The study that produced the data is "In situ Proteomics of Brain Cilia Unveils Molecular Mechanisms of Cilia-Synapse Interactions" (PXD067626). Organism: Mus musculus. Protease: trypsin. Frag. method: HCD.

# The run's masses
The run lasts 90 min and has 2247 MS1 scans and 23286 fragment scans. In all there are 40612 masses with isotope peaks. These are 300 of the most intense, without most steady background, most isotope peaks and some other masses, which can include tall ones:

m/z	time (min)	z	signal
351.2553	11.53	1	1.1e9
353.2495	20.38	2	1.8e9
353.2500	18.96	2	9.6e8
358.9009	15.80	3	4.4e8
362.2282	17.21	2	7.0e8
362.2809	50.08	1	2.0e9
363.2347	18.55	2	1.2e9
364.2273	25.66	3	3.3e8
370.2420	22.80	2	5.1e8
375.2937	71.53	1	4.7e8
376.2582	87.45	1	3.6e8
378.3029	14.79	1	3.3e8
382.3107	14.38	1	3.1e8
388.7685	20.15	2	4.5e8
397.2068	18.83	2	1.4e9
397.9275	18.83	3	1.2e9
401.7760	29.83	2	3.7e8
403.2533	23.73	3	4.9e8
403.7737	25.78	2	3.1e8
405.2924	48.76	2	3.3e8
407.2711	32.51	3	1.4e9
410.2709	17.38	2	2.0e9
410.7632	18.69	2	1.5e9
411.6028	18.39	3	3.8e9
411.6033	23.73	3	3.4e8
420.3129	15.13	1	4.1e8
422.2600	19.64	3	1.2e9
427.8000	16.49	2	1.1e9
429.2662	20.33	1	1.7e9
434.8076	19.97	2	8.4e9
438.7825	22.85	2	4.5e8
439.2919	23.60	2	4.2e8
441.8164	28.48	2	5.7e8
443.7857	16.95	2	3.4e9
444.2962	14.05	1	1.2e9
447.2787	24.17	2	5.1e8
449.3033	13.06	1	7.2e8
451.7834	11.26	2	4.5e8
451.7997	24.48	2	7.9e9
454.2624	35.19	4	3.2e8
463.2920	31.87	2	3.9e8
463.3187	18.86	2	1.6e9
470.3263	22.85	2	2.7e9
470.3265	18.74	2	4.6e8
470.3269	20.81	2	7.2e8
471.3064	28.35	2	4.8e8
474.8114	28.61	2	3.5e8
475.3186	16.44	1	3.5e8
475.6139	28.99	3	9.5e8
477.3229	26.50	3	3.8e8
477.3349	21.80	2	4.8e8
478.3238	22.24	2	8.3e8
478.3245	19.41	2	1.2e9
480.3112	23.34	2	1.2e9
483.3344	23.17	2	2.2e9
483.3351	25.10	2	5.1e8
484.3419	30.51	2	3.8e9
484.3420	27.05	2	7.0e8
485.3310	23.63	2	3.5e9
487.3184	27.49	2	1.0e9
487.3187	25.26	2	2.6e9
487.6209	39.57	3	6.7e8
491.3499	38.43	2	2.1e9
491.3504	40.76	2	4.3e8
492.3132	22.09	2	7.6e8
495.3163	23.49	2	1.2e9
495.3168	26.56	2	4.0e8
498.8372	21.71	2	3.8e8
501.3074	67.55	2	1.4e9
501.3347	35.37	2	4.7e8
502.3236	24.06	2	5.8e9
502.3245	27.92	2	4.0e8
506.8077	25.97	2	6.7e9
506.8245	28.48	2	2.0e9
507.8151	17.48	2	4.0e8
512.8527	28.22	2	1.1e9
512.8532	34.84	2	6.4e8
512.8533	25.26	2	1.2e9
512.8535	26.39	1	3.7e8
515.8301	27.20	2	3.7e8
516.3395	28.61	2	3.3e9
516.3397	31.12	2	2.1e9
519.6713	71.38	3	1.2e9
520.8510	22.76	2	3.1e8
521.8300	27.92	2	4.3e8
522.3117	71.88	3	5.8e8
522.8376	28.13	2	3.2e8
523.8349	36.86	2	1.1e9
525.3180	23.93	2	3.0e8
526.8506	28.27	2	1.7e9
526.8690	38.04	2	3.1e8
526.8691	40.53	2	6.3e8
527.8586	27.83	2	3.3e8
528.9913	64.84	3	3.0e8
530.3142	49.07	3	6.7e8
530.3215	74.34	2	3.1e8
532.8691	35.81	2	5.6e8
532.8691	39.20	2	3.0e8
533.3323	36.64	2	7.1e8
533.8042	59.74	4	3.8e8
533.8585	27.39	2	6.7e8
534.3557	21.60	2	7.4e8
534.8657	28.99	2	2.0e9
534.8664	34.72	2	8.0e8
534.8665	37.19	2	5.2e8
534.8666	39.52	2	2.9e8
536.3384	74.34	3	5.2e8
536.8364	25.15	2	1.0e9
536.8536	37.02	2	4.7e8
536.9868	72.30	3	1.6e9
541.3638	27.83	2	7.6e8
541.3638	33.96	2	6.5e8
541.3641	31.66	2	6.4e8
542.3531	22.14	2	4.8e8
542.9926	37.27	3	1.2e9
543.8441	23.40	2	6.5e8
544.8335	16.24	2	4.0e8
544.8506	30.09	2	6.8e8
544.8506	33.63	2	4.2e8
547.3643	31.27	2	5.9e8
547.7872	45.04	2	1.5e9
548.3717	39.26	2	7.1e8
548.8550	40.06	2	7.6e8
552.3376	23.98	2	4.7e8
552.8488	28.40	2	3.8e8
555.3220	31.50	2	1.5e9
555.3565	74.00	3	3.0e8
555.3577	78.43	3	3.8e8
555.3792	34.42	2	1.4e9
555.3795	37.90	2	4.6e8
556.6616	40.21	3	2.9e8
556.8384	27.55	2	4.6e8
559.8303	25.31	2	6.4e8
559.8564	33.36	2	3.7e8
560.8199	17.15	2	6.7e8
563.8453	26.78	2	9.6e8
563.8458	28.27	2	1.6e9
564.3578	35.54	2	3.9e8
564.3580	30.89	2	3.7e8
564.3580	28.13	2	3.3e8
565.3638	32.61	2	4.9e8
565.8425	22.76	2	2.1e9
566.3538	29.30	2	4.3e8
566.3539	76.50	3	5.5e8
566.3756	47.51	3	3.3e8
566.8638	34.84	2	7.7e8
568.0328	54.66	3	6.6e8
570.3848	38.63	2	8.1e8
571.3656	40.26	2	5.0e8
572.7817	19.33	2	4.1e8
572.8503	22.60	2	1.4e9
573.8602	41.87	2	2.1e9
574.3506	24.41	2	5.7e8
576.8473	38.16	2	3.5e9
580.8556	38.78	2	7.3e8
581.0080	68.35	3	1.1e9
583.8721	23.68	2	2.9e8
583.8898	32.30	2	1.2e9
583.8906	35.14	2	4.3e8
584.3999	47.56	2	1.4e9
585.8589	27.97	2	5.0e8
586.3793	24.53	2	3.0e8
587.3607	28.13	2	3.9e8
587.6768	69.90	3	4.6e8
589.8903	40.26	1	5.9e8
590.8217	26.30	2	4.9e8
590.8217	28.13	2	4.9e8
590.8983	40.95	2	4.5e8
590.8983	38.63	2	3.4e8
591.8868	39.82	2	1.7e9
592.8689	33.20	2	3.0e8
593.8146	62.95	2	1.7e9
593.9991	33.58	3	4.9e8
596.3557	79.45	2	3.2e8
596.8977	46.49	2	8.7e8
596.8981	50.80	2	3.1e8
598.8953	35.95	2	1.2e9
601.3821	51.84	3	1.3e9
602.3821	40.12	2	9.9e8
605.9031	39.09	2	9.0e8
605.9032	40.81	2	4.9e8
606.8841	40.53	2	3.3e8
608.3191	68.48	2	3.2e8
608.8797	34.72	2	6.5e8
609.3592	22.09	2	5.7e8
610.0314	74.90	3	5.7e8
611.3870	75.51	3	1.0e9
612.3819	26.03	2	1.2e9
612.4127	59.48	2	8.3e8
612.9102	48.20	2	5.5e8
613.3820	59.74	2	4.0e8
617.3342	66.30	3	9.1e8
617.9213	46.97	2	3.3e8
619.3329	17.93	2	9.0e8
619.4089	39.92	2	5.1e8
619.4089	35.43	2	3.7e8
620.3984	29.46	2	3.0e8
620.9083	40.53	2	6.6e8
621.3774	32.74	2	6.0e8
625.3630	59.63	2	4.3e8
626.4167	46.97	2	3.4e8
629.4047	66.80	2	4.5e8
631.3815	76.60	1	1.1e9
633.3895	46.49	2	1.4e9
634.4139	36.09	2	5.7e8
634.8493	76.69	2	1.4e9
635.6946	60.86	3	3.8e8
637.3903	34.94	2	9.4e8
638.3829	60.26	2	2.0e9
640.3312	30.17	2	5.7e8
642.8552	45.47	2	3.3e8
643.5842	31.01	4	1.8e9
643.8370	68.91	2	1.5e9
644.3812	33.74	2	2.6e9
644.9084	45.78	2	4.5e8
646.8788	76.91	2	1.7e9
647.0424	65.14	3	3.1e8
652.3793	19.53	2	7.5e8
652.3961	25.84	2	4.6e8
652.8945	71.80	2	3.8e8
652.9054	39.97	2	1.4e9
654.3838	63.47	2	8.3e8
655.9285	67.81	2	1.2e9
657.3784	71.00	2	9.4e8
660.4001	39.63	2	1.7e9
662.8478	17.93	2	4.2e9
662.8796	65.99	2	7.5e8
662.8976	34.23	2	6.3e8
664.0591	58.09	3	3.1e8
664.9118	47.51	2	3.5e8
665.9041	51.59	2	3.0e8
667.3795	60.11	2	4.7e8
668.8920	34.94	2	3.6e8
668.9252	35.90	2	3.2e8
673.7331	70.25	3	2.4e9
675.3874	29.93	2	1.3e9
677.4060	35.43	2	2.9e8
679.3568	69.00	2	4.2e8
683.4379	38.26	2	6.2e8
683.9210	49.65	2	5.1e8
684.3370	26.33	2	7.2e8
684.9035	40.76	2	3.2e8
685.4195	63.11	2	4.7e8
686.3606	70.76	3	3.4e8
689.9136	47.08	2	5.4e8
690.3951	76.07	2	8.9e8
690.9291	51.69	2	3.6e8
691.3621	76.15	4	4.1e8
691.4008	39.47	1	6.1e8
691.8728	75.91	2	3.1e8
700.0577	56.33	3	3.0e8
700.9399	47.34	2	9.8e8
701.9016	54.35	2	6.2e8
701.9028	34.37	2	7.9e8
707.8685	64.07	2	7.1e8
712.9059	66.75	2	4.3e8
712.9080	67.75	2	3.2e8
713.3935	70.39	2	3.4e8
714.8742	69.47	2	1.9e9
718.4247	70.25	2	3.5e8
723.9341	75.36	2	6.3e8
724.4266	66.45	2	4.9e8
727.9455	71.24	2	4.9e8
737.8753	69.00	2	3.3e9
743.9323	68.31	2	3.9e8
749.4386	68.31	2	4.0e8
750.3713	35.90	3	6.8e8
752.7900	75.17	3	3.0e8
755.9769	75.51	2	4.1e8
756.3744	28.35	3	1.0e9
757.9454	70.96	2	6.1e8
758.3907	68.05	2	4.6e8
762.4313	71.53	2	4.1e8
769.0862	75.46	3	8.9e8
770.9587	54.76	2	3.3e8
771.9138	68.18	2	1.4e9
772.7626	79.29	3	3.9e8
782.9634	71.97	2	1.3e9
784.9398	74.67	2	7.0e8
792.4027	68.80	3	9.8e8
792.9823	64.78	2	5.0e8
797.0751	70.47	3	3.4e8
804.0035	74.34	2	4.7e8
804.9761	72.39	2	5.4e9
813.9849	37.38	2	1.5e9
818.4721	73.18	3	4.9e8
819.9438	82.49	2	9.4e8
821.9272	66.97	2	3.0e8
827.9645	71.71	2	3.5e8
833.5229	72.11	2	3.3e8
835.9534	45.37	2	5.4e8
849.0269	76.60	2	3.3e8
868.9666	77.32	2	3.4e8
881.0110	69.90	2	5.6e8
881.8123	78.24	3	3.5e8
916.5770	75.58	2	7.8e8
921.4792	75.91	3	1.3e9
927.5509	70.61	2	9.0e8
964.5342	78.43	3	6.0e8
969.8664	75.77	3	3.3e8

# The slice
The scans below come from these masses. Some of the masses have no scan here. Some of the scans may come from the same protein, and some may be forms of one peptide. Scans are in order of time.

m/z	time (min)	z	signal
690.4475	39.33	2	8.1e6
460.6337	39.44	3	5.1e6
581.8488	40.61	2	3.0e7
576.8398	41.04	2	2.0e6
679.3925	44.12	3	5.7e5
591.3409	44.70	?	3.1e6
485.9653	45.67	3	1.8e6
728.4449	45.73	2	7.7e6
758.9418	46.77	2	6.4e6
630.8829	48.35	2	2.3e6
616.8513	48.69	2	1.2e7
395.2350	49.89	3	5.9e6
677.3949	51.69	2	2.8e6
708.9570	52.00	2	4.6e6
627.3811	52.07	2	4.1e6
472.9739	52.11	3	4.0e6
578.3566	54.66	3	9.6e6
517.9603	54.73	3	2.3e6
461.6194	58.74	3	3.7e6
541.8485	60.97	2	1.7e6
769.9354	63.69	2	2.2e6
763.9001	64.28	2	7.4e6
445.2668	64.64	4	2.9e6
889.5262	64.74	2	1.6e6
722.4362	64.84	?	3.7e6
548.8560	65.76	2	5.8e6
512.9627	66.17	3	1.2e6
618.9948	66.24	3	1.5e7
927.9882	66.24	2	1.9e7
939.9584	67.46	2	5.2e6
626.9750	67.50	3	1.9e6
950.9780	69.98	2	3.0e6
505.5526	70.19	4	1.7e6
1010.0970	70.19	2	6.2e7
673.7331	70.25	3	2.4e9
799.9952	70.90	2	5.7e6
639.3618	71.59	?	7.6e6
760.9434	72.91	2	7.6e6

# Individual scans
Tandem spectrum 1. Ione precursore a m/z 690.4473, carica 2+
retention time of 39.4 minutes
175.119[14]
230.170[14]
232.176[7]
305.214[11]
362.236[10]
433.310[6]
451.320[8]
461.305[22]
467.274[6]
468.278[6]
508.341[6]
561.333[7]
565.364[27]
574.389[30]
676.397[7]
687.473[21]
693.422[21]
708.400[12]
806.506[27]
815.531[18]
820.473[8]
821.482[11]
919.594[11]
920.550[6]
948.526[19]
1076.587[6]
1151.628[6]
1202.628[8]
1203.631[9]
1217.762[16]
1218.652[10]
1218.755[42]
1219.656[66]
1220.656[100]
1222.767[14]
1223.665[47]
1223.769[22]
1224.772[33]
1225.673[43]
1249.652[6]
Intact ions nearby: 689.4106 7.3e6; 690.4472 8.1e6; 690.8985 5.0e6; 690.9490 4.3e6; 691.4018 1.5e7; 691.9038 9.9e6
Call: [+304.2071]-GVIIQGGK[+304.2071]
Probability correct: 99%
Competing matches: none close
Annotated peaks: {"b3": 574.389, "y5": 806.506, "y3": 565.364, "b2": 461.305, "y4": 693.422, "b4": 687.473, "b5": 815.531, "intact tag": 305.214, "y6": 919.594, "b1": 362.236, "y1": 451.320, "y4-NH3": 676.397, "y2": 508.341, "a2": 433.310}

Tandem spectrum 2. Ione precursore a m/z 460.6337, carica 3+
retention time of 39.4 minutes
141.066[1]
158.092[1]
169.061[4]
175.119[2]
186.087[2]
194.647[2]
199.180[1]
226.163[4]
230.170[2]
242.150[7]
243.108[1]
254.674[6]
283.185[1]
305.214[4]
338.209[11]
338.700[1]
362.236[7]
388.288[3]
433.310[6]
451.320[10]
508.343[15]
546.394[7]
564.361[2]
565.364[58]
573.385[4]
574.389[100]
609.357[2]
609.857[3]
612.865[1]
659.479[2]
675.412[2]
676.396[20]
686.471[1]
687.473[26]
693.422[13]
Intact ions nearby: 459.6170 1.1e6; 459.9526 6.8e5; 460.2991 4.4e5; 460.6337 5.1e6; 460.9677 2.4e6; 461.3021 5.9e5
Same neutral mass as scan 1, at another charge and at about the same time. The peaks in common include that scan's b1, b3, b4, y1, y2, y3 and y4.
Call: [+304.2071]-GVIIQGGK[+304.2071]
Probability correct: 99%
Competing matches: none close
Annotated peaks: {"b3": 574.389, "y3": 565.364, "b4": 687.473, "y4-NH3": 676.396, "y2": 508.343, "y4": 693.422, "y1": 451.320, "a3": 546.394, "b1": 362.236, "IQ internal": 242.150, "y2++": 254.674, "a2": 433.310, "y1++": 226.163, "intact tag": 305.214, "QG internal": 186.087, "a4": 659.479, "y4-H2O": 675.412, "QG-CO internal": 158.092, "y3++": 283.185, "y4-NH3++": 338.700, "QGG internal": 243.108}

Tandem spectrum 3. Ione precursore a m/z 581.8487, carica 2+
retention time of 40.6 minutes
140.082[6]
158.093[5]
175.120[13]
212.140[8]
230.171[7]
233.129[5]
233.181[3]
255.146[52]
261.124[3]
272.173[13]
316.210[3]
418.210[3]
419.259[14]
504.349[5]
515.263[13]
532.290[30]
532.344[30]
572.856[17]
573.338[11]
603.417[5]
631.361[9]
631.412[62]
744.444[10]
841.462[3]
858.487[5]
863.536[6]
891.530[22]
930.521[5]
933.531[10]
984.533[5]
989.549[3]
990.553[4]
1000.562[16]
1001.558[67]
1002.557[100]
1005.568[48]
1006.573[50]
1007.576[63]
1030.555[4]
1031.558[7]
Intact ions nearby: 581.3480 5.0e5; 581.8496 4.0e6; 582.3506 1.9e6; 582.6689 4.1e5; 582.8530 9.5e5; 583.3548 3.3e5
Call: [+304.2071]-NLVPYPR
Probability correct: 99%
Competing matches: none close
Annotated peaks: {"b3": 631.412, "y2-NH3": 255.146, "b2": 532.344, "y4": 532.290, "b5": 891.530, "b1": 419.259, "y4-NH3": 515.263, "y2": 272.173, "y1": 175.120, "precursor-NH3++": 573.338, "y6": 744.444, "y5": 631.361, "a5": 863.536, "a3": 603.417, "a2": 504.349, "y1-NH3": 158.093, "y3-NH3": 418.210}

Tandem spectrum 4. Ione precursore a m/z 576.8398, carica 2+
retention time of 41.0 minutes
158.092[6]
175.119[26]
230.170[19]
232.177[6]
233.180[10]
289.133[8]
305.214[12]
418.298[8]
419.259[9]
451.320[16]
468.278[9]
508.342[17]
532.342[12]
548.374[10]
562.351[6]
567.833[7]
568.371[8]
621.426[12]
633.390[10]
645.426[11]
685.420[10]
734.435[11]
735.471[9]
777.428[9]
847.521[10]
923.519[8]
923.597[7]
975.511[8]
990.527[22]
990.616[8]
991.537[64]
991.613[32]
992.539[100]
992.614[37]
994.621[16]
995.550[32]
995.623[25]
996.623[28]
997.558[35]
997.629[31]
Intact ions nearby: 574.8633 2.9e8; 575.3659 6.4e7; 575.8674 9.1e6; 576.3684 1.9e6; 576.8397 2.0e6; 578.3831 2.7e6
Call: [+304.2071]-ASVATLMR
Probability correct: 90%
Competing matches: none close
Annotated peaks: {"y1": 175.119, "intact tag": 305.214, "b5": 734.435, "b4": 633.390, "b6": 847.521, "y7": 777.428, "y2-NH3": 289.133, "precursor-H2O++": 567.833, "b3": 562.351, "y1-NH3": 158.092}

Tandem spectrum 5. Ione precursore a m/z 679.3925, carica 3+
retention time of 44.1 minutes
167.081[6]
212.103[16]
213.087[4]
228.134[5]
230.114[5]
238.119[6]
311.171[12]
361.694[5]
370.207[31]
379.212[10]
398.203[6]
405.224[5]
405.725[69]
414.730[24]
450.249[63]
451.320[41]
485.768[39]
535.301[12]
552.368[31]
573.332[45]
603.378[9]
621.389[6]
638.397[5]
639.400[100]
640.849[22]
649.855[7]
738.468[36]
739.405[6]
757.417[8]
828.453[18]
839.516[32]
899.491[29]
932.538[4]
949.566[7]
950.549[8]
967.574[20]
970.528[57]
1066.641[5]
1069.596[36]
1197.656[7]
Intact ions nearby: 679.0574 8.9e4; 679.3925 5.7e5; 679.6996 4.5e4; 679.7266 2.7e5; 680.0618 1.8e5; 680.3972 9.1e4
Call: [+304.2071]-PGNPSAAAVQTVSTK[+304.2071]
Probability correct: 99%
Competing matches: none close
Annotated peaks: {"y3": 639.400, "b8": 970.528, "b3": 573.332, "y1": 451.320, "b9": 1069.596, "y4": 738.468, "y5": 839.516, "y2": 552.368, "AAVQ internal": 370.207, "b7": 899.491, "y6": 967.574, "b6": 828.453, "NP internal": 212.103, "y6-NH3": 950.549, "b5": 757.417, "y6-H2O": 949.566, "b10": 1197.656, "y3-H2O": 621.389, "b5-H2O": 739.405, "PSAAA internal": 398.203, "y7": 1066.641, "QT internal": 230.114, "VQ internal": 228.134}

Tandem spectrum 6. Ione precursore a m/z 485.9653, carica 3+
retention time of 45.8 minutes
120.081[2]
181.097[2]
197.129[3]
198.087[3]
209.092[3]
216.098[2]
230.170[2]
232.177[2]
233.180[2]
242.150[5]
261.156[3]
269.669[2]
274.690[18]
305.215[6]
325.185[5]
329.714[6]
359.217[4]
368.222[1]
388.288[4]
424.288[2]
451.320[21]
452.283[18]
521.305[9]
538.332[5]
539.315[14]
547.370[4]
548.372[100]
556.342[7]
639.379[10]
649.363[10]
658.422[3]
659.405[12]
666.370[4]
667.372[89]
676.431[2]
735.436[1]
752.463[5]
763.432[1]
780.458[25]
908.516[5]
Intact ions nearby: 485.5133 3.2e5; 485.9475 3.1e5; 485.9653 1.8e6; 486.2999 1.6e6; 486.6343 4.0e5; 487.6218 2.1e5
Call: [+304.2071]-FSQIQPK[+304.2071]
Probability correct: 99%
Competing matches: none close
Annotated peaks: {"y2": 548.372, "b3": 667.372, "b4": 780.458, "y1": 451.320, "y2++": 274.690, "b1": 452.283, "b2": 539.315, "y3-NH3": 659.405, "b3-H2O": 649.363, "a3": 639.379, "b2-H2O": 521.305, "intact tag": 305.215, "b5": 908.516, "a4": 752.463, "QI internal": 242.150, "SQ-H2O internal": 198.087, "y3-H2O": 658.422, "imm F": 120.081, "a1": 424.288, "SQ internal": 216.098, "y3": 676.431, "b4-NH3": 763.432}

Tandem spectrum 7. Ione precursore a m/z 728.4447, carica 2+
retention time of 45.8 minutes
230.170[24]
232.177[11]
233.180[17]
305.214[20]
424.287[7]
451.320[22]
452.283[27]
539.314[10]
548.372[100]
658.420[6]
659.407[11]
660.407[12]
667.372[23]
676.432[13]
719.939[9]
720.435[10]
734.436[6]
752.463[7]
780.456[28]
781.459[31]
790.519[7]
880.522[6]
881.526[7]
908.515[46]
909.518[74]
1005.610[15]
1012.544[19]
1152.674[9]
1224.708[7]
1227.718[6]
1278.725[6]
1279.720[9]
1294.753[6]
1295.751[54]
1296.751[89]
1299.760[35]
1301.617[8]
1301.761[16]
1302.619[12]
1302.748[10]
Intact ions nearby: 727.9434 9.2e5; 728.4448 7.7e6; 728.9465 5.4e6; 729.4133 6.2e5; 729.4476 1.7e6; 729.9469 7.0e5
The same neutral mass as scan 6, at another charge and at about the same time. Shared peaks include scan 6's b1, b2, b3, b4, b5, y1, y2 and y3.
Call: [+304.2071]-FSQIQPK[+304.2071]
Probability correct: 99%
Competing matches: none close
Annotated peaks: {"y2": 548.372, "b5": 908.515, "b4": 780.456, "b1": 452.283, "b3": 667.372, "y1": 451.320, "intact tag": 305.214, "y3": 676.432, "y3-NH3": 659.407, "b2": 539.314, "a1": 424.287, "a4": 752.463, "a5": 880.522, "y3-H2O": 658.420}

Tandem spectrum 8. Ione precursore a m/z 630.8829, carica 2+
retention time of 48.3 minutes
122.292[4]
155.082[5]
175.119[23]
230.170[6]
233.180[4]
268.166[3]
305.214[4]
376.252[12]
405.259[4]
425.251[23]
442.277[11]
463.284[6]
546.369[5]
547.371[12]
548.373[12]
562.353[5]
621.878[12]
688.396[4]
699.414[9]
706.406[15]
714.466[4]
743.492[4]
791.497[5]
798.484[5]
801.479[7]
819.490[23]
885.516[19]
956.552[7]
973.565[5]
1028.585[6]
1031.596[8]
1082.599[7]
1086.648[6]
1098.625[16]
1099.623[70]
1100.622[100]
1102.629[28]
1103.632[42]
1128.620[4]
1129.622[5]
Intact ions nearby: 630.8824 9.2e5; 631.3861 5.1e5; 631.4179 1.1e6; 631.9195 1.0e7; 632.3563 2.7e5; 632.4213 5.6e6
Call: [+304.2071]-ASVGSLPGLR
Probability correct: 99%
Competing matches: none close
Annotated peaks: {"y4-NH3": 425.251, "b6": 819.490, "y1": 175.119, "y9": 885.516, "b5": 706.406, "precursor-H2O++": 621.878, "b1": 376.252, "y4": 442.277, "y7": 699.414, "b6-H2O": 801.479, "b2": 463.284, "b9": 1086.648, "b3": 562.353, "y8": 798.484, "b8": 973.565, "a6": 791.497, "b5-H2O": 688.396, "intact tag": 305.214, "LPG internal": 268.166}

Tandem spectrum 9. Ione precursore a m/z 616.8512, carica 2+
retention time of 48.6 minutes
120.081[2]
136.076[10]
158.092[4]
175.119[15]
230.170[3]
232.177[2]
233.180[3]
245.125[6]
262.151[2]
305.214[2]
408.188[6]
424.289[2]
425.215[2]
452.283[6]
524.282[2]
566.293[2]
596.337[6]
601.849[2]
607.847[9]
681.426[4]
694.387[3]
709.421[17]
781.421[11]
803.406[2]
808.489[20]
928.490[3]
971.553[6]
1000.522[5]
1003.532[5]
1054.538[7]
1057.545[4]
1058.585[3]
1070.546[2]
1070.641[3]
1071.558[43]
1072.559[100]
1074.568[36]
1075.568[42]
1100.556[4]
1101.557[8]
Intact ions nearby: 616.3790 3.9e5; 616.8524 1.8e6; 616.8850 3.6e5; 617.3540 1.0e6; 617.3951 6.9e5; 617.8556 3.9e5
Call: [+304.2071]-FSGIVYSR
Probability correct: 99%
Competing matches: none close
Annotated peaks: {"b5": 808.489, "b4": 709.421, "y1": 175.119, "y7": 781.421, "imm Y": 136.076, "precursor-H2O++": 607.847, "b3": 596.337, "b6": 971.553, "b1": 452.283, "y3-NH3": 408.188, "y2-NH3": 245.125, "y1-NH3": 158.092, "a4": 681.426, "b7": 1058.585, "y6": 694.387, "y2": 262.151, "y3": 425.215, "a1": 424.289, "intact tag": 305.214, "imm F": 120.081, "y4": 524.282}

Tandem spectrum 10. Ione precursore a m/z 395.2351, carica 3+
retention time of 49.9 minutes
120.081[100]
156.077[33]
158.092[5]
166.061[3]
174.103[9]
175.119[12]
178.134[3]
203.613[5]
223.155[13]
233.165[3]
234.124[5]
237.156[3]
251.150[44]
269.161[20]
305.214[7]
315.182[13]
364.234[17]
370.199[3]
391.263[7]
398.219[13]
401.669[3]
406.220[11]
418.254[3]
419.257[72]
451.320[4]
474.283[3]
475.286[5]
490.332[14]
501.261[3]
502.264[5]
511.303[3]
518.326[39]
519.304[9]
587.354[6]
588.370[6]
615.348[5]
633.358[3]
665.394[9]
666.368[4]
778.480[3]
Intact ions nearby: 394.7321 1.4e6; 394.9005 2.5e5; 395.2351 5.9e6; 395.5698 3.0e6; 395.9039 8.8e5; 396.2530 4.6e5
Call: [+304.2071]-NVFLHLH
Probability correct: 99%
Competing matches: none close
Annotated peaks: {"imm F": 120.081, "b1": 419.257, "y2-H2O": 251.150, "b2": 518.326, "y1": 156.077, "y2": 269.161, "LHL internal": 364.234, "a2": 490.332, "FLH internal": 398.219, "y3": 406.220, "b3": 665.394, "y4": 519.304, "intact tag": 305.214, "a1": 391.263, "y3++": 203.613, "y5": 666.368, "FLHL internal": 511.303, "b4": 778.480}

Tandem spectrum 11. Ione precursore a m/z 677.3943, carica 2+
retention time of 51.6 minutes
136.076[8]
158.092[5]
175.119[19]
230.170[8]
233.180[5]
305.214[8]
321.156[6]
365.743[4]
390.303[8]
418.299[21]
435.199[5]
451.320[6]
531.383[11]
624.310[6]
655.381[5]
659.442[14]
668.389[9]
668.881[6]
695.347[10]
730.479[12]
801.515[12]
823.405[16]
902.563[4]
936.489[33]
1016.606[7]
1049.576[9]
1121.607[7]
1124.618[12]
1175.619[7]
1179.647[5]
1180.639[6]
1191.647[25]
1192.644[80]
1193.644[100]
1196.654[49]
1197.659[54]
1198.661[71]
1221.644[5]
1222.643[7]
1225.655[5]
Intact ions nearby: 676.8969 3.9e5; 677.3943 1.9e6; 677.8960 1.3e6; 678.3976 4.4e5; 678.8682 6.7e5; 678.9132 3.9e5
Call: [+304.2071]-LLQAATNYR
Probability correct: 99%
Competing matches: none close
Annotated peaks: {"y8": 936.489, "b1": 418.299, "y1": 175.119, "y7": 823.405, "b3": 659.442, "b5": 801.515, "b4": 730.479, "b2": 531.383, "y6": 695.347, "precursor-H2O++": 668.389, "imm Y": 136.076, "a1": 390.303, "intact tag": 305.214, "b7": 1016.606, "y2-NH3": 321.156, "y5": 624.310, "precursor-NH3++": 668.881, "y1-NH3": 158.092, "y3-NH3": 435.199, "b6": 902.563}

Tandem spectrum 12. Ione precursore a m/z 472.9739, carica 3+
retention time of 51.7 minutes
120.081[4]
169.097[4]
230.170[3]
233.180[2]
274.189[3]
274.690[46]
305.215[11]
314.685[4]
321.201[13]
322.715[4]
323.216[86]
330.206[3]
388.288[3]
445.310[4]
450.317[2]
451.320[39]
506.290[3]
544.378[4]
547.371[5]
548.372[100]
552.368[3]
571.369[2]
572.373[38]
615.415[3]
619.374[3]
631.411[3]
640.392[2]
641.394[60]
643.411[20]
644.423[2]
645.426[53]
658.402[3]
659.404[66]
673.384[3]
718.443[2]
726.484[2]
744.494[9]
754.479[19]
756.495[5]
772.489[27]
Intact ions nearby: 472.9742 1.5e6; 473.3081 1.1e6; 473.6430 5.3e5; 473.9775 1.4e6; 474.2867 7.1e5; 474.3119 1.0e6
Call: [+304.2071]-PAVSLPPK[+304.2071]
Probability correct: 98%
Competing matches: none close
Annotated peaks: {"y2": 548.372, "y3++": 323.216, "b4": 659.404, "b4-H2O": 641.394, "y3": 645.426, "y2++": 274.690, "y1": 451.320, "b3": 572.373, "b5": 772.489, "b5-H2O": 754.479, "intact tag": 305.215, "a5": 744.494, "a3": 544.378, "a2": 445.310, "a4": 631.411}

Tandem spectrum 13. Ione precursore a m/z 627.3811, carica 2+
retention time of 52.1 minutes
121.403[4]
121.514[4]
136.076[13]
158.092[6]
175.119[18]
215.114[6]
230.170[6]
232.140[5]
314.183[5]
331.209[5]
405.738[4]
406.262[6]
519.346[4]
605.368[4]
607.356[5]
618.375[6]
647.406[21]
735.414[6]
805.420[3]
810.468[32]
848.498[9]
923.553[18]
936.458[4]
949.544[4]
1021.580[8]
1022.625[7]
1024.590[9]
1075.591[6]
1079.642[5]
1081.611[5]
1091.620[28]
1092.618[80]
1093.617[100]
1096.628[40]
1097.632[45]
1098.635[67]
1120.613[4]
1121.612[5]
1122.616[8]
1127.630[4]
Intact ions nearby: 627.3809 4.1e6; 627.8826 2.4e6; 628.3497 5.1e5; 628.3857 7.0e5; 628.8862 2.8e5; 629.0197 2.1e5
Call: [+304.2071]-TLQYIVGR
Probability correct: 99%
Competing matches: none close
Annotated peaks: {"b4": 810.468, "b3": 647.406, "b5": 923.553, "y1": 175.119, "imm Y": 136.076, "y7": 848.498, "b6": 1022.625, "y1-NH3": 158.092, "precursor-H2O++": 618.375, "y2-NH3": 215.114, "y6": 735.414, "b1": 406.262, "b7": 1079.642, "y3": 331.209, "y3-NH3": 314.183, "y2": 232.140, "y5": 607.356, "b2": 519.346}

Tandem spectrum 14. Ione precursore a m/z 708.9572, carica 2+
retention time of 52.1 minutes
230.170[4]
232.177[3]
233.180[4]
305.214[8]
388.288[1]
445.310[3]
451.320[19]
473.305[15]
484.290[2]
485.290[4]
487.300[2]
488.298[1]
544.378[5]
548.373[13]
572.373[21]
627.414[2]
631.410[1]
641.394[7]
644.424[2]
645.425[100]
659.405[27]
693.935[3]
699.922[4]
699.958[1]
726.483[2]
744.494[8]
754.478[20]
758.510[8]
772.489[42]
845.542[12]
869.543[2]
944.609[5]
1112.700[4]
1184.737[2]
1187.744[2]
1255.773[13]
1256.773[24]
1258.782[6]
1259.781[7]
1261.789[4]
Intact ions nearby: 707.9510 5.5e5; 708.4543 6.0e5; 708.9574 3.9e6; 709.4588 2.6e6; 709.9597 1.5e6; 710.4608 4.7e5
Same neutral mass as scan 12, in a different charge state and at about the same time. Recurring here: that scan's b3, b4, b5, y1, y2 and y3.
Call: [+304.2071]-PAVSLPPK[+304.2071]
Probability correct: 99%
Competing matches: none close
Annotated peaks: {"y3": 645.425, "b5": 772.489, "b4": 659.405, "b3": 572.373, "b5-H2O": 754.478, "y1": 451.320, "b2": 473.305, "y2": 548.373, "y5": 845.542, "y4": 758.510, "a5": 744.494, "intact tag": 305.214, "b4-H2O": 641.394, "a3": 544.378, "y6": 944.609, "a2": 445.310, "y3-H2O": 627.414, "b6": 869.543, "a4": 631.410, "precursor-H2O++": 699.958}

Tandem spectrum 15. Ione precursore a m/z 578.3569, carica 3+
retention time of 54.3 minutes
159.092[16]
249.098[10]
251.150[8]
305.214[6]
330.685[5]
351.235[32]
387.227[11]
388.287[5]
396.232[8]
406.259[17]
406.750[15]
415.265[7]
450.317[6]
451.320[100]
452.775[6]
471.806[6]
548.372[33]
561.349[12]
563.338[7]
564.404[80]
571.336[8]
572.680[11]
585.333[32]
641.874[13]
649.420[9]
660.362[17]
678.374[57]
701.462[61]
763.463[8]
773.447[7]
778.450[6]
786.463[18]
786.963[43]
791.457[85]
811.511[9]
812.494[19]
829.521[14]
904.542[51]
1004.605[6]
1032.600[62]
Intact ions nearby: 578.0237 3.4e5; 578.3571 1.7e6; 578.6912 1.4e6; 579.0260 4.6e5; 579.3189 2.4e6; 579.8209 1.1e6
Call: [+304.2071]-SAGGTLIQHLK[+304.2071]
Probability correct: 99%
Competing matches: none close
Annotated peaks: {"y1": 451.320, "b6": 791.457, "y2": 564.404, "b8": 1032.600, "y3": 701.462, "b5": 678.374, "b7": 904.542, "b9++": 585.333, "y3++": 351.235, "y4-NH3": 812.494, "b5-H2O": 660.362, "y4-NH3++": 406.750, "y4": 829.521, "b10++": 641.874, "precursor-NH3+++": 572.680, "y4-H2O": 811.511, "a6": 763.463, "HL internal": 251.150, "b6-H2O": 773.447, "y4++": 415.265, "y5++": 471.806, "intact tag": 305.214, "a8": 1004.605}

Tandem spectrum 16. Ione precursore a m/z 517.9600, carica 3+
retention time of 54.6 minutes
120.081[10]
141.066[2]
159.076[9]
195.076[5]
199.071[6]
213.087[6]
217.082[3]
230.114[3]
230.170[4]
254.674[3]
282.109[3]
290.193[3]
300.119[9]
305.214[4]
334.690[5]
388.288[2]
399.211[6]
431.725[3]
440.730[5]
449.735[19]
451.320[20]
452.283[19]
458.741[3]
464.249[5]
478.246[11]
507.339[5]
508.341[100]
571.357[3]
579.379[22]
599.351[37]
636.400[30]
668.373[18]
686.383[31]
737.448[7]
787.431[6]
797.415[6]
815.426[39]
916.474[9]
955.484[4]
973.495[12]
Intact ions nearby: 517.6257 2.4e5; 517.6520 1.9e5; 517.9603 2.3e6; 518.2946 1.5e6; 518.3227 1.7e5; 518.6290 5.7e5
Call: [+304.2071]-FFSETGAGK[+304.2071]
Probability correct: 99%
Competing matches: none close
Annotated peaks: {"y2": 508.341, "b4": 815.426, "b2": 599.351, "b3": 686.383, "y4": 636.400, "y3": 579.379, "y1": 451.320, "b1": 452.283, "b3-H2O": 668.373, "b6": 973.495, "imm F": 120.081, "TG internal": 159.076, "b5": 916.474, "y5": 737.448, "SE-H2O internal": 199.071, "a4": 787.431, "b4-H2O": 797.415, "intact tag": 305.214, "b6-H2O": 955.484, "SE internal": 217.082, "y3++": 290.193, "y2++": 254.674, "a2": 571.357, "TGA internal": 230.114, "TG-H2O internal": 141.066}

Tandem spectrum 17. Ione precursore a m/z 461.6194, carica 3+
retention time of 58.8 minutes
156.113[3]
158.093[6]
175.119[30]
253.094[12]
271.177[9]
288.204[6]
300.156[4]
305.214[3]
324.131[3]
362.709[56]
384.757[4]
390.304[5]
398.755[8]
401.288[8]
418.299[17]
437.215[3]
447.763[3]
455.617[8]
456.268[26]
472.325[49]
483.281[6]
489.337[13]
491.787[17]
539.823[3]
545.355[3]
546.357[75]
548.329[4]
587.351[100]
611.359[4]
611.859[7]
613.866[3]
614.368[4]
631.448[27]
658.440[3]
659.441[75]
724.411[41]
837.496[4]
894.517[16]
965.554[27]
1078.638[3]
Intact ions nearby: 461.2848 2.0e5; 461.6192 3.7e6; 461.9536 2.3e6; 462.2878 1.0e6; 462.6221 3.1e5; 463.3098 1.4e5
Call: [+304.2071]-LAGLHDAILR
Probability correct: 99%
Competing matches: none close
Annotated peaks: {"y5": 587.351, "b4": 659.441, "b3": 546.357, "y6++": 362.709, "y4": 472.325, "y6": 724.411, "y1": 175.119, "y9": 965.554, "a4": 631.448, "b6++": 456.268, "b7++": 491.787, "b1": 418.299, "y8": 894.517, "b2": 489.337, "HD internal": 253.094, "y2-NH3": 271.177, "b5++": 398.755, "y3": 401.288, "precursor-H2O+++": 455.617, "y1-NH3": 158.093, "y9++": 483.281, "y2": 288.204, "a1": 390.304, "b8++": 548.329, "DAI internal": 300.156, "y7": 837.496, "LHDA internal": 437.215, "y8++": 447.763, "intact tag": 305.214, "HDA internal": 324.131}

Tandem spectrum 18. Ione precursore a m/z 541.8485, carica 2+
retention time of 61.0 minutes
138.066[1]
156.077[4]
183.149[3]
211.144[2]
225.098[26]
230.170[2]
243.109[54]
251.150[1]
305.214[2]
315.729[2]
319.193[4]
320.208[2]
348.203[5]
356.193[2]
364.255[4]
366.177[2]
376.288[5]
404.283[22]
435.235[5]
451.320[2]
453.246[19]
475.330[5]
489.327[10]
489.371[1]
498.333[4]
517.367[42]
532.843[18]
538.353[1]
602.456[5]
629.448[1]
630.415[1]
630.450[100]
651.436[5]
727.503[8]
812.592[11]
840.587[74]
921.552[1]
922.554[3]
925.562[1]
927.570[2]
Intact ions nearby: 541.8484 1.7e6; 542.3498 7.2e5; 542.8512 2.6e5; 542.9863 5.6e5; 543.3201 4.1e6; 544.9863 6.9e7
Call: [+304.2071]-VLIPLHS
Probability correct: 99%
Competing matches: none close
Annotated peaks: {"b3": 630.450, "b5": 840.587, "y2": 243.109, "b2": 517.367, "y2-H2O": 225.098, "b1": 404.283, "y4": 453.246, "precursor-H2O++": 532.843, "a5": 812.592, "b6++": 489.327, "b4": 727.503, "a3": 602.456, "y4-H2O": 435.235, "PLH internal": 348.203, "a1": 376.288, "IP-CO internal": 183.149, "y3": 356.193, "intact tag": 305.214, "IP internal": 211.144, "a2": 489.371, "LH internal": 251.150}

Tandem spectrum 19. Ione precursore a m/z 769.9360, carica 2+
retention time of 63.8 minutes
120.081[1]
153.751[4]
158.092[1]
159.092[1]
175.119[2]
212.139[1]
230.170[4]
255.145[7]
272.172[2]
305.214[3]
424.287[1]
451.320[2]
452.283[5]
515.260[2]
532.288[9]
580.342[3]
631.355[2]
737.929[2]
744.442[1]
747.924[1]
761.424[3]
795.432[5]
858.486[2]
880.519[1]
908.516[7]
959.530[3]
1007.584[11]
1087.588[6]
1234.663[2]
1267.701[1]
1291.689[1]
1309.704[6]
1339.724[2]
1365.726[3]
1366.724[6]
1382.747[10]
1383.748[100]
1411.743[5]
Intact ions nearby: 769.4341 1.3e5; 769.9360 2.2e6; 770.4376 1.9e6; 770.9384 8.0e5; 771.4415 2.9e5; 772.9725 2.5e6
Against scan 3, the neutral mass is about 376.17 Da heavier. Shared peaks include that scan's y1, y2, y4, y5 and y6. Shifted by that mass: that scan's b1 to 795.432 (b4 here), b2 to 908.516 (b5 here), b3 to 1007.584 (b6 here), b5 to 1267.701 (b8 here).
Call: [+304.2071]-FQTNLVPYPR
Probability correct: 99%
Competing matches: none close
Annotated peaks: {"b6": 1007.584, "y4": 532.288, "b5": 908.516, "y2-NH3": 255.145, "y9": 1087.588, "b4": 795.432, "b1": 452.283, "y8": 959.530, "b2": 580.342, "precursor-NH3++": 761.424, "intact tag": 305.214, "y2": 272.172, "y4-NH3": 515.260, "y1": 175.119, "y7": 858.486, "y5": 631.355, "a1": 424.287, "b8": 1267.701, "y6": 744.442, "imm F": 120.081, "y1-NH3": 158.092, "a5": 880.519}

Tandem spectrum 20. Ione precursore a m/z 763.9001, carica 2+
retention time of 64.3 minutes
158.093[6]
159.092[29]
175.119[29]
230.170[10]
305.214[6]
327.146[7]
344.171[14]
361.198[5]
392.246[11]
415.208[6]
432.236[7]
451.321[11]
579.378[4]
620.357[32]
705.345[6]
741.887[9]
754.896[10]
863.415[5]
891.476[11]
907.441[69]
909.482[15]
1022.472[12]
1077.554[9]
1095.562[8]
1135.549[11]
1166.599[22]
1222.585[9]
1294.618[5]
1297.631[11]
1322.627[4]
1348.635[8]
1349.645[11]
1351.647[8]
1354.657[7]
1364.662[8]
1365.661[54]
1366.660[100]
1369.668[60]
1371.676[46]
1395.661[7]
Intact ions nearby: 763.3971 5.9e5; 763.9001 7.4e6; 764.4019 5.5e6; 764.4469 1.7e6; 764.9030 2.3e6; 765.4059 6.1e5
Call: [+304.2071]-SLDTTSWAWR
Probability correct: 99%
Competing matches: none close
Annotated peaks: {"y7": 907.441, "b3": 620.357, "imm W": 159.092, "y1": 175.119, "b8": 1166.599, "b6": 909.482, "y2-NH3": 344.171, "y8": 1022.472, "b1": 392.246, "b6-H2O": 891.476, "y9": 1135.549, "precursor-H2O++": 754.896, "b7-H2O": 1077.554, "b7": 1095.562, "y3": 432.236, "y3-NH3": 415.208, "y1-NH3": 158.093, "intact tag": 305.214, "y5": 705.345, "y2": 361.198}

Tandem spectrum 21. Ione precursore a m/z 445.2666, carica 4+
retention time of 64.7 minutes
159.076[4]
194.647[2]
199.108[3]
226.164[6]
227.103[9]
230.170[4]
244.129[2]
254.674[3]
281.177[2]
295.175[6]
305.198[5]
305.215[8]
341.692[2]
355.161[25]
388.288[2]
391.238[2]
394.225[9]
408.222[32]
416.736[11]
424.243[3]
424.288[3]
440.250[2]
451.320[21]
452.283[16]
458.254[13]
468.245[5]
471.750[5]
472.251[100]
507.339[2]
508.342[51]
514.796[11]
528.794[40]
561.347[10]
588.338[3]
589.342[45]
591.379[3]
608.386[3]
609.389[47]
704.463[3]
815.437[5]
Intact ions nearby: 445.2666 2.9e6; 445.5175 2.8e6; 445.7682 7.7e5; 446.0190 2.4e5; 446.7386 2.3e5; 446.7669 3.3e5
Call: [+304.2071]-FHPEQLITGK[+304.2071]
Probability correct: 99%
Competing matches: none close
Annotated peaks: {"b5++": 472.251, "y2": 508.342, "y3": 609.389, "b2": 589.342, "b6++": 528.794, "b4++": 408.222, "PEQ internal": 355.161, "y1": 451.320, "b1": 452.283, "a2": 561.347, "PE internal": 227.103, "intact tag": 305.215, "b2++": 295.175, "y1++": 226.164, "PEQL internal": 468.245, "y3++": 305.198, "b4": 815.437, "TG internal": 159.076, "PE-CO internal": 199.108, "y2++": 254.674, "a1": 424.288, "y4-H2O": 704.463, "y3-H2O": 591.379}

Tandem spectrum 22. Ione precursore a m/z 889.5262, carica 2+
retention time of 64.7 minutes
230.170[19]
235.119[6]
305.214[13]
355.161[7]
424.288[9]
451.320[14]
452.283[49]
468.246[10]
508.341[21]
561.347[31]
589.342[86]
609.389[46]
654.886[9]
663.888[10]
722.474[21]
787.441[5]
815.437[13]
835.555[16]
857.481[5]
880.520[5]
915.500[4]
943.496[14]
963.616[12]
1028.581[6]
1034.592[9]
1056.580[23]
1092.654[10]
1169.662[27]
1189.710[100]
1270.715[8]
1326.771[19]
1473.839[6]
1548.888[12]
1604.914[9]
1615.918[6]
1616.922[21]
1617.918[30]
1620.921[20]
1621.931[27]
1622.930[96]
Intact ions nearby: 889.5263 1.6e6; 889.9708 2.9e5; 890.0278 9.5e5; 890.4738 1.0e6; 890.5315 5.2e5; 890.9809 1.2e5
Same neutral mass as scan 21, at another charge and at about the same time. Shared peaks include scan 21's b1, b2, b4, y1, y2 and y3.
Call: [+304.2071]-FHPEQLITGK[+304.2071]
Probability correct: 99%
Competing matches: none close
Annotated peaks: {"y8": 1189.710, "b2": 589.342, "b1": 452.283, "y3": 609.389, "a2": 561.347, "b7": 1169.662, "b6": 1056.580, "y4": 722.474, "y2": 508.341, "y9": 1326.771, "y5": 835.555, "y1": 451.320, "b5": 943.496, "b4": 815.437, "intact tag": 305.214, "y6": 963.616, "PEQL internal": 468.246, "y9++": 663.888, "y7": 1092.654, "y9-H2O++": 654.886, "a1": 424.288, "b8": 1270.715, "PEQ internal": 355.161, "HP internal": 235.119, "a6": 1028.581, "a4": 787.441, "precursor-H2O++": 880.520, "a5": 915.500}

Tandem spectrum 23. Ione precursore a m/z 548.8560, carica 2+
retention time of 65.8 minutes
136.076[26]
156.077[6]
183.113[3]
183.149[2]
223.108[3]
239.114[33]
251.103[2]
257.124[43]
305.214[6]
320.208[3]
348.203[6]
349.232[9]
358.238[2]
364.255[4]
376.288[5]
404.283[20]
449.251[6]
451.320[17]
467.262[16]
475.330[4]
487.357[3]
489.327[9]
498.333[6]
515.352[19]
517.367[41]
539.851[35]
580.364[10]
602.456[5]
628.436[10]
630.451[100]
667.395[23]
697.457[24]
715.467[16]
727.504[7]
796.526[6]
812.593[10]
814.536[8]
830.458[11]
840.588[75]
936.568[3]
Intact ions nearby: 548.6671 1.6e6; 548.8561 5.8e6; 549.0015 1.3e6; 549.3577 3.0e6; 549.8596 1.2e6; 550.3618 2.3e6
Call: [+304.2071]-VLIPLHT
Probability correct: 99%
Competing matches: none close
Annotated peaks: {"b3": 630.451, "b5": 840.588, "y2": 257.124, "b2": 517.367, "precursor-H2O++": 539.851, "y2-H2O": 239.114, "b1": 404.283, "y4": 467.262, "a5": 812.593, "b6++": 489.327, "b4": 727.504, "y4-H2O": 449.251, "intact tag": 305.214, "PLH internal": 348.203, "a3": 602.456, "a1": 376.288}

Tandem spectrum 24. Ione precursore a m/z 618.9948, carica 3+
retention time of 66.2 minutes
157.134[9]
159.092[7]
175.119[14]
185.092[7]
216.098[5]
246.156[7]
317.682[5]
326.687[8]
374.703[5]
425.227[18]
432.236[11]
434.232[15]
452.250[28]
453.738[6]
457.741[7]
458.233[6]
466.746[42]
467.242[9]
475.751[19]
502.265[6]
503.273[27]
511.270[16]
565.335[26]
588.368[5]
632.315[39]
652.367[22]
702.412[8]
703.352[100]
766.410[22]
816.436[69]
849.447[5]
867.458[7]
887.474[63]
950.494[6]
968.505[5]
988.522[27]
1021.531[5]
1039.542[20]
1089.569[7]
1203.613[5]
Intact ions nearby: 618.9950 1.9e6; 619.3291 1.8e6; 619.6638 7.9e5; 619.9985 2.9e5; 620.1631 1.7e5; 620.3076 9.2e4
Call: [+304.2071]-M[+15.9949]LSNTTAIAEAWAR
Probability correct: 99%
Competing matches: none close
Annotated peaks: {"y6": 703.352, "y7": 816.436, "y8": 887.474, "y5": 632.315, "b1": 452.250, "y9": 988.522, "y4": 503.273, "b2": 565.335, "b3": 652.367, "b4": 766.410, "b7": 1039.542, "y1": 175.119, "y3": 432.236, "b4-CH4SO": 702.412, "y10": 1089.569, "imm W": 159.092, "b5": 867.458, "y2": 246.156, "b6-H2O": 950.494, "b7-H2O": 1021.531, "y11": 1203.613, "b5-H2O": 849.447, "b6": 968.505, "b3-CH4SO": 588.368, "NT internal": 216.098}

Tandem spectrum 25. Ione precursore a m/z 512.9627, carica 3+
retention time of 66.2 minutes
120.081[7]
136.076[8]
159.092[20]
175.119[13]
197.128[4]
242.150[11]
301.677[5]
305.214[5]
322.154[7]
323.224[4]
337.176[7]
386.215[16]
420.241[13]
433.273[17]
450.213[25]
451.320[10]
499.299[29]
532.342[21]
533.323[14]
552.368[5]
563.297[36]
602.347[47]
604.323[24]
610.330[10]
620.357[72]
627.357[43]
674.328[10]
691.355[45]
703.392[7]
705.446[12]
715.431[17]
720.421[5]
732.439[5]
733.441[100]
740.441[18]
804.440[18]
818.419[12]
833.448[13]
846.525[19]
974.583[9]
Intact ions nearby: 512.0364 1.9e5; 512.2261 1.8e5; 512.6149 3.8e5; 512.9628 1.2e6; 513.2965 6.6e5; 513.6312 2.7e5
Call: [+304.2071]-DLSLLQIQM[+15.9949]R
Probability correct: 99%
Competing matches: none close
Annotated peaks: {"b4": 733.441, "b3": 620.357, "b3-H2O": 602.347, "y5": 691.355, "y5-CH4SO": 627.357, "y4": 563.297, "y4-CH4SO": 499.299, "y3": 450.213, "b5": 846.525, "y6": 804.440, "y6-CH4SO": 740.441, "b4-H2O": 715.431, "y3-CH4SO": 386.215, "b2": 533.323, "y1": 175.119, "b1": 420.241, "a4": 705.446, "LQ internal": 242.150, "y5-NH3": 674.328, "b6": 974.583, "y2": 322.154, "intact tag": 305.214}

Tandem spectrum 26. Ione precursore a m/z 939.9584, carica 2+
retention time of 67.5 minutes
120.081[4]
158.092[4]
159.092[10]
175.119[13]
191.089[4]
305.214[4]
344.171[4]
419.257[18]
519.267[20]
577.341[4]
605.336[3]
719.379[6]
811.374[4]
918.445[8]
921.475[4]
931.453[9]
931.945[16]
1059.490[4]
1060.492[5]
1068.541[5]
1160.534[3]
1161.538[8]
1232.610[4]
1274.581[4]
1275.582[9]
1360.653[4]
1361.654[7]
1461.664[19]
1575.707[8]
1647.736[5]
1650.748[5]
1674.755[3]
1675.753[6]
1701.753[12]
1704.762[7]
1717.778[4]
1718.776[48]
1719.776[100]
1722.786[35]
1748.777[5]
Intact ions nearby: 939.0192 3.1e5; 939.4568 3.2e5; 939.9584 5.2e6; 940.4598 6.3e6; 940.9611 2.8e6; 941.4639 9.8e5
Call: [+304.2071]-NWNTTFYEGTWR
Probability correct: 99%
Competing matches: none close
Annotated peaks: {"y4": 519.267, "b1": 419.257, "y1": 175.119, "imm W": 159.092, "precursor-NH3++": 931.453, "b8 isotope": 1361.654, "b3": 719.379, "b6": 1068.541, "y2-NH3": 344.171, "y10": 1274.581, "b8": 1360.653, "a2": 577.341, "imm F": 120.081, "y6": 811.374, "y8": 1059.490, "intact tag": 305.214, "b5": 921.475, "y1-NH3": 158.092, "b2": 605.336, "y9": 1160.534}

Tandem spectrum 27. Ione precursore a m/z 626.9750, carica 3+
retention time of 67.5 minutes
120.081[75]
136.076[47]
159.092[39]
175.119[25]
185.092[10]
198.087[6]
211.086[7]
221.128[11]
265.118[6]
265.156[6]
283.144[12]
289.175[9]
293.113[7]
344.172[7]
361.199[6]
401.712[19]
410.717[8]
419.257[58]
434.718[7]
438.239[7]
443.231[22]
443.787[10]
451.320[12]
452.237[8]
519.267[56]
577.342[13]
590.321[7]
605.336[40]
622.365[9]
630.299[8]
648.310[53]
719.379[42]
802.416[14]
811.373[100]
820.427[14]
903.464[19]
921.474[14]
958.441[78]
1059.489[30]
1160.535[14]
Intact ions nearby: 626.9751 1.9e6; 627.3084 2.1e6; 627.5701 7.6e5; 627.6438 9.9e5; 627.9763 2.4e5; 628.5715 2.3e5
The same neutral mass as scan 26, in a different charge state and at about the same time. Shared peaks include scan 26's b2, b3, b5, y1, y4, y6, y8 and y9.
Call: [+304.2071]-NWNTTFYEGTWR
Probability correct: 99%
Competing matches: none close
Annotated peaks: {"y6": 811.373, "y7": 958.441, "imm F": 120.081, "b1": 419.257, "y4": 519.267, "y5": 648.310, "imm Y": 136.076, "b3": 719.379, "b2": 605.336, "imm W": 159.092, "y8": 1059.489, "y1": 175.119, "b5-H2O": 903.464, "b4-H2O": 802.416, "y9": 1160.535, "b5": 921.474, "b4": 820.427, "a2": 577.342, "y5-H2O": 630.299, "YE internal": 293.113, "y2-NH3": 344.172, "YE-CO internal": 265.118, "y2": 361.199}

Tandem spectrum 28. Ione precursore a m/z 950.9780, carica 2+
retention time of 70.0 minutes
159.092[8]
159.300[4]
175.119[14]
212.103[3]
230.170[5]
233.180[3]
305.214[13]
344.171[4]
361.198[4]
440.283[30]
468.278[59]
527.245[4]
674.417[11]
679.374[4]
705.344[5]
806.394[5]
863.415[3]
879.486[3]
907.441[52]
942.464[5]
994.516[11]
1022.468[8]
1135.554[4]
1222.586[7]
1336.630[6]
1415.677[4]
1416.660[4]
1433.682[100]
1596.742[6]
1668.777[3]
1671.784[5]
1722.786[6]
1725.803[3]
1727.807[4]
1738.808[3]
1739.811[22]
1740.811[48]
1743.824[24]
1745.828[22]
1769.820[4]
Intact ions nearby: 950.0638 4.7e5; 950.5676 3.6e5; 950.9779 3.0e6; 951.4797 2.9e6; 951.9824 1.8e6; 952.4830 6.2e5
Against scan 20, this peptide measures about 374.16 Da heavier. Recurring here: scan 20's y1, y2, y5, y7, y8 and y9. Moved by the same mass: that scan's b3 to 994.516 (b6 here), y3 to 806.394 (y6 here).
Call: [+304.2071]-YPNSLDTTSWAWR
Probability correct: 99%
Competing matches: none close
Annotated peaks: {"y12": 1433.682, "b1": 468.278, "y7": 907.441, "a1": 440.283, "y1": 175.119, "intact tag": 305.214, "b6": 994.516, "y8": 1022.468, "imm W": 159.092, "y10": 1222.586, "y11": 1336.630, "precursor-NH3++": 942.464, "y6": 806.394, "y5": 705.344, "PNSLD internal": 527.245, "y2-NH3": 344.171, "y9": 1135.554, "y12-NH3": 1416.660, "y2": 361.198, "y12-H2O": 1415.677, "b3": 679.374, "PN internal": 212.103, "b5": 879.486}

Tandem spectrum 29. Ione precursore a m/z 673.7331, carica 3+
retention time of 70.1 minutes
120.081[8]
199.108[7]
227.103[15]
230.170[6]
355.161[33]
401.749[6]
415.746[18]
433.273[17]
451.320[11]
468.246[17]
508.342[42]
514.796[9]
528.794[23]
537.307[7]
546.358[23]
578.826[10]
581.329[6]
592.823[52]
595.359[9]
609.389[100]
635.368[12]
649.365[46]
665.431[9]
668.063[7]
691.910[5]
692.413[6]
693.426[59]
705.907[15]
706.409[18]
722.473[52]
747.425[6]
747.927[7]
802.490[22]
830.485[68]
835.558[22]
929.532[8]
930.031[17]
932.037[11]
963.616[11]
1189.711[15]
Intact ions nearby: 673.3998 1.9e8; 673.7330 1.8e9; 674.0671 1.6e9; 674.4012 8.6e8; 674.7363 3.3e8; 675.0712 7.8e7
Compared with scan 22, the neutral mass is about 241.14 Da heavier. The peaks in common include scan 22's y1, y2, y3, y4, y5, y6 and y8. Shifted by that mass: that scan's b1 to 693.426 (b3 here), b2 to 830.485 (b4 here).
Call: [+304.2071]-QLFHPEQLITGK[+304.2071]
Probability correct: 99%
Competing matches: none close
Annotated peaks: {"y3": 609.389, "b4": 830.485, "b3": 693.426, "b7++": 592.823, "y4": 722.473, "b8++": 649.365, "y2": 508.342, "PEQ internal": 355.161, "b2": 546.358, "b6++": 528.794, "a4": 802.490, "y5": 835.558, "b9++ isotope": 706.409, "b4++": 415.746, "PEQL internal": 468.246, "b1": 433.273, "PE internal": 227.103, "y8": 1189.711, "b9++": 705.907, "y1": 451.320, "y6": 963.616, "a3": 665.431, "y8++": 595.359, "imm F": 120.081, "b10-H2O++ isotope": 747.927, "precursor-NH3+++": 668.063, "PE-CO internal": 199.108, "b10-H2O++": 747.425, "PEQLI internal": 581.329}

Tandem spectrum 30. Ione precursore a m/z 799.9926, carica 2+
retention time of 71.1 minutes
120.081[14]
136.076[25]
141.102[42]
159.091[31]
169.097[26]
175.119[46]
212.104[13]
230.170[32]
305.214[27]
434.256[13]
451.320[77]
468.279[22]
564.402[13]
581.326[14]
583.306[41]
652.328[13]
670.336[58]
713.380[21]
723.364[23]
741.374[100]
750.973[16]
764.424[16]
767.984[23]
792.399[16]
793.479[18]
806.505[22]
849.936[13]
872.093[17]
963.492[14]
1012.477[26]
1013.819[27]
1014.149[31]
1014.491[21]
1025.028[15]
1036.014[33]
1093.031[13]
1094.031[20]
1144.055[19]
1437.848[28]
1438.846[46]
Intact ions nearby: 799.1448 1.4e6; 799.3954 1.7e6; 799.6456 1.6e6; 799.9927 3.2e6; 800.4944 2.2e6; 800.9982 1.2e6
Call: [+304.2071]-EFVLGNLAK[+304.2071]
Probability correct: 90%
Competing matches: none close
Annotated peaks: {"y1": 451.320, "intact tag": 305.214, "y5": 806.505, "b4": 793.479, "imm F": 120.081, "b2": 581.326, "b1": 434.256}

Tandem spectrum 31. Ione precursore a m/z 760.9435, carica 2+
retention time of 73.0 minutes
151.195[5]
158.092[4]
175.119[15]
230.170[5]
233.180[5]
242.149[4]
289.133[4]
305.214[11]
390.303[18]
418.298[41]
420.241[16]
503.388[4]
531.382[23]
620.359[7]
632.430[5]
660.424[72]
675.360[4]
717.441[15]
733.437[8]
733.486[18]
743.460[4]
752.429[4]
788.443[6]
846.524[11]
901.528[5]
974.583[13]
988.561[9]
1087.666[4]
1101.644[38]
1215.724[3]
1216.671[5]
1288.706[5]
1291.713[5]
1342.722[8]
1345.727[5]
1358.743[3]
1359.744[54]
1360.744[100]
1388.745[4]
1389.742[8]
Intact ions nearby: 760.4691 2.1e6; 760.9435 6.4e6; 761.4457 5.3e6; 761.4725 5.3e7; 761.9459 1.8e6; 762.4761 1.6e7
Relative to scan 25, the neutral mass is about 15.99 Da lighter. The peaks in common include that scan's b1, b3, b4, b5, b6 and y1. Moved by the same mass: scan 25's y5 to 675.360, y6 to 788.443.
Call: [+304.2071]-DLSLLQIQMR
Probability correct: 99%
Competing matches: none close
Annotated peaks: {"y9": 1101.644, "b1": 420.241, "y1": 175.119, "b6": 974.583, "intact tag": 305.214, "b5": 846.524, "y8": 988.561, "b4": 733.437, "b3": 620.359, "y6": 788.443, "y7": 901.528, "precursor-NH3++": 752.429, "y5": 675.360, "y2-NH3": 289.133, "y1-NH3": 158.092, "b7": 1087.666, "b8": 1215.724}

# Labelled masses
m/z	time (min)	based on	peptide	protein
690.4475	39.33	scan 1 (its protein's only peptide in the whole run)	[+304.2071]-GVIIQGGK[+304.2071]	Nrp1 (rests on one peptide)
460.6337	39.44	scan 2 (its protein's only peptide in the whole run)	[+304.2071]-GVIIQGGK[+304.2071]	Nrp1 (rests on one peptide)
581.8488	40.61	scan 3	[+304.2071]-NLVPYPR	Tuba1a (or a close relative)
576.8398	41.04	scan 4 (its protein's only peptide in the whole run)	[+304.2071]-ASVATLMR	Myo1b (rests on one peptide)
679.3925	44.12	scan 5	[+304.2071]-PGNPSAAAVQTVSTK[+304.2071]	Eprs1
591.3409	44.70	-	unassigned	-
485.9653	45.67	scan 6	[+304.2071]-FSQIQPK[+304.2071]	Aacs
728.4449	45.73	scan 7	[+304.2071]-FSQIQPK[+304.2071]	Aacs
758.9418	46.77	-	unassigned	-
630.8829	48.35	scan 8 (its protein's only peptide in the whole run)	[+304.2071]-ASVGSLPGLR	Gpsm1 (rests on one peptide)
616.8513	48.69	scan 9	[+304.2071]-FSGIVYSR	Aacs
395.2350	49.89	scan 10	[+304.2071]-NVFLHLH	Abcb7
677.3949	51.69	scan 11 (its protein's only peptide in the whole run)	[+304.2071]-LLQAATNYR	Mpdu1 (rests on one peptide)
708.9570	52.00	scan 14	[+304.2071]-PAVSLPPK[+304.2071]	Naa15
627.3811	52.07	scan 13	[+304.2071]-TLQYIVGR	Prep
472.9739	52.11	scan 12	[+304.2071]-PAVSLPPK[+304.2071]	Naa15
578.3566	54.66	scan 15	[+304.2071]-SAGGTLIQHLK[+304.2071]	Aacs
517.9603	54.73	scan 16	[+304.2071]-FFSETGAGK[+304.2071]	Tuba1a (or a close relative)
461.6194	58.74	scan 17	[+304.2071]-LAGLHDAILR	Abcb7
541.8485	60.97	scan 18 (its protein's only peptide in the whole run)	[+304.2071]-VLIPLHS	Ppp2r5b (rests on one peptide)
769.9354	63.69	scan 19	[+304.2071]-FQTNLVPYPR	Tuba1a (or a close relative)
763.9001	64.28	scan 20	[+304.2071]-SLDTTSWAWR	Lpcat4
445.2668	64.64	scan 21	[+304.2071]-FHPEQLITGK[+304.2071]	Tuba1a (or a close relative)
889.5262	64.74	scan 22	[+304.2071]-FHPEQLITGK[+304.2071]	Tuba1a (or a close relative)
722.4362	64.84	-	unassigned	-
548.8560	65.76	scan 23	[+304.2071]-VLIPLHT	Ppp2r5e
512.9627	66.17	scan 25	[+304.2071]-DLSLLQIQM[+15.9949]R	Naa15 (or a close relative)
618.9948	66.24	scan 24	[+304.2071]-M[+15.9949]LSNTTAIAEAWAR	Tuba1a (or a close relative)
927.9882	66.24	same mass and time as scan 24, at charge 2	[+304.2071]-M[+15.9949]LSNTTAIAEAWAR	Tuba1a (or a close relative)
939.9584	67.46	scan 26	[+304.2071]-NWNTTFYEGTWR	Capn1
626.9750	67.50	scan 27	[+304.2071]-NWNTTFYEGTWR	Capn1
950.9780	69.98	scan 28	[+304.2071]-YPNSLDTTSWAWR	Lpcat4
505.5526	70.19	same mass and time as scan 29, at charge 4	[+304.2071]-QLFHPEQLITGK[+304.2071]	Tuba1a (or a close relative)
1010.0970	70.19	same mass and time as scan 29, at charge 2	[+304.2071]-QLFHPEQLITGK[+304.2071]	Tuba1a (or a close relative)
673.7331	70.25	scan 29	[+304.2071]-QLFHPEQLITGK[+304.2071]	Tuba1a (or a close relative)
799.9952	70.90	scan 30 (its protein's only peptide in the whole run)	[+304.2071]-EFVLGNLAK[+304.2071]	Gpt2 (rests on one peptide)
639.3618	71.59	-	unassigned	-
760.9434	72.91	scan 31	[+304.2071]-DLSLLQIQMR	Naa15 (or a close relative)

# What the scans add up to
- Scans 3, 16, 19, 21, 22, 24 and 29: 6 peptides of Tubulin alpha-1A chain (Tuba1a, P68369). These scans cover residues 52-60, 85-96, 255-264 and 377-390 of its 451 residues. Each could also come from a close relative.
- Scans 6, 7, 9 and 15: 3 peptides of Acetoacetyl-CoA synthetase (Aacs, Q9D2R0). These scans cover residues 68-75, 196-202 and 303-313 of its 672 residues.
- Scans 10 and 17: 2 peptides of Iron-sulfur clusters transporter ABCB7, mitochondrial (Abcb7, Q61102). These scans cover residues 228-234 and 584-593 of its 752 residues.
- Scans 12, 14, 25 and 31: 2 peptides of N-alpha-acetyltransferase 15, NatA auxiliary subunit (Naa15, Q80UM3). These scans cover residues 2-9 and 119-128 of its 865 residues. 1 of the peptides could also come from a close relative.
- Scans 20 and 28: 2 peptides of Lysophospholipid acyltransferase LPCAT4 (Lpcat4, Q6NVG1). These scans cover residues 233-245 of its 524 residues.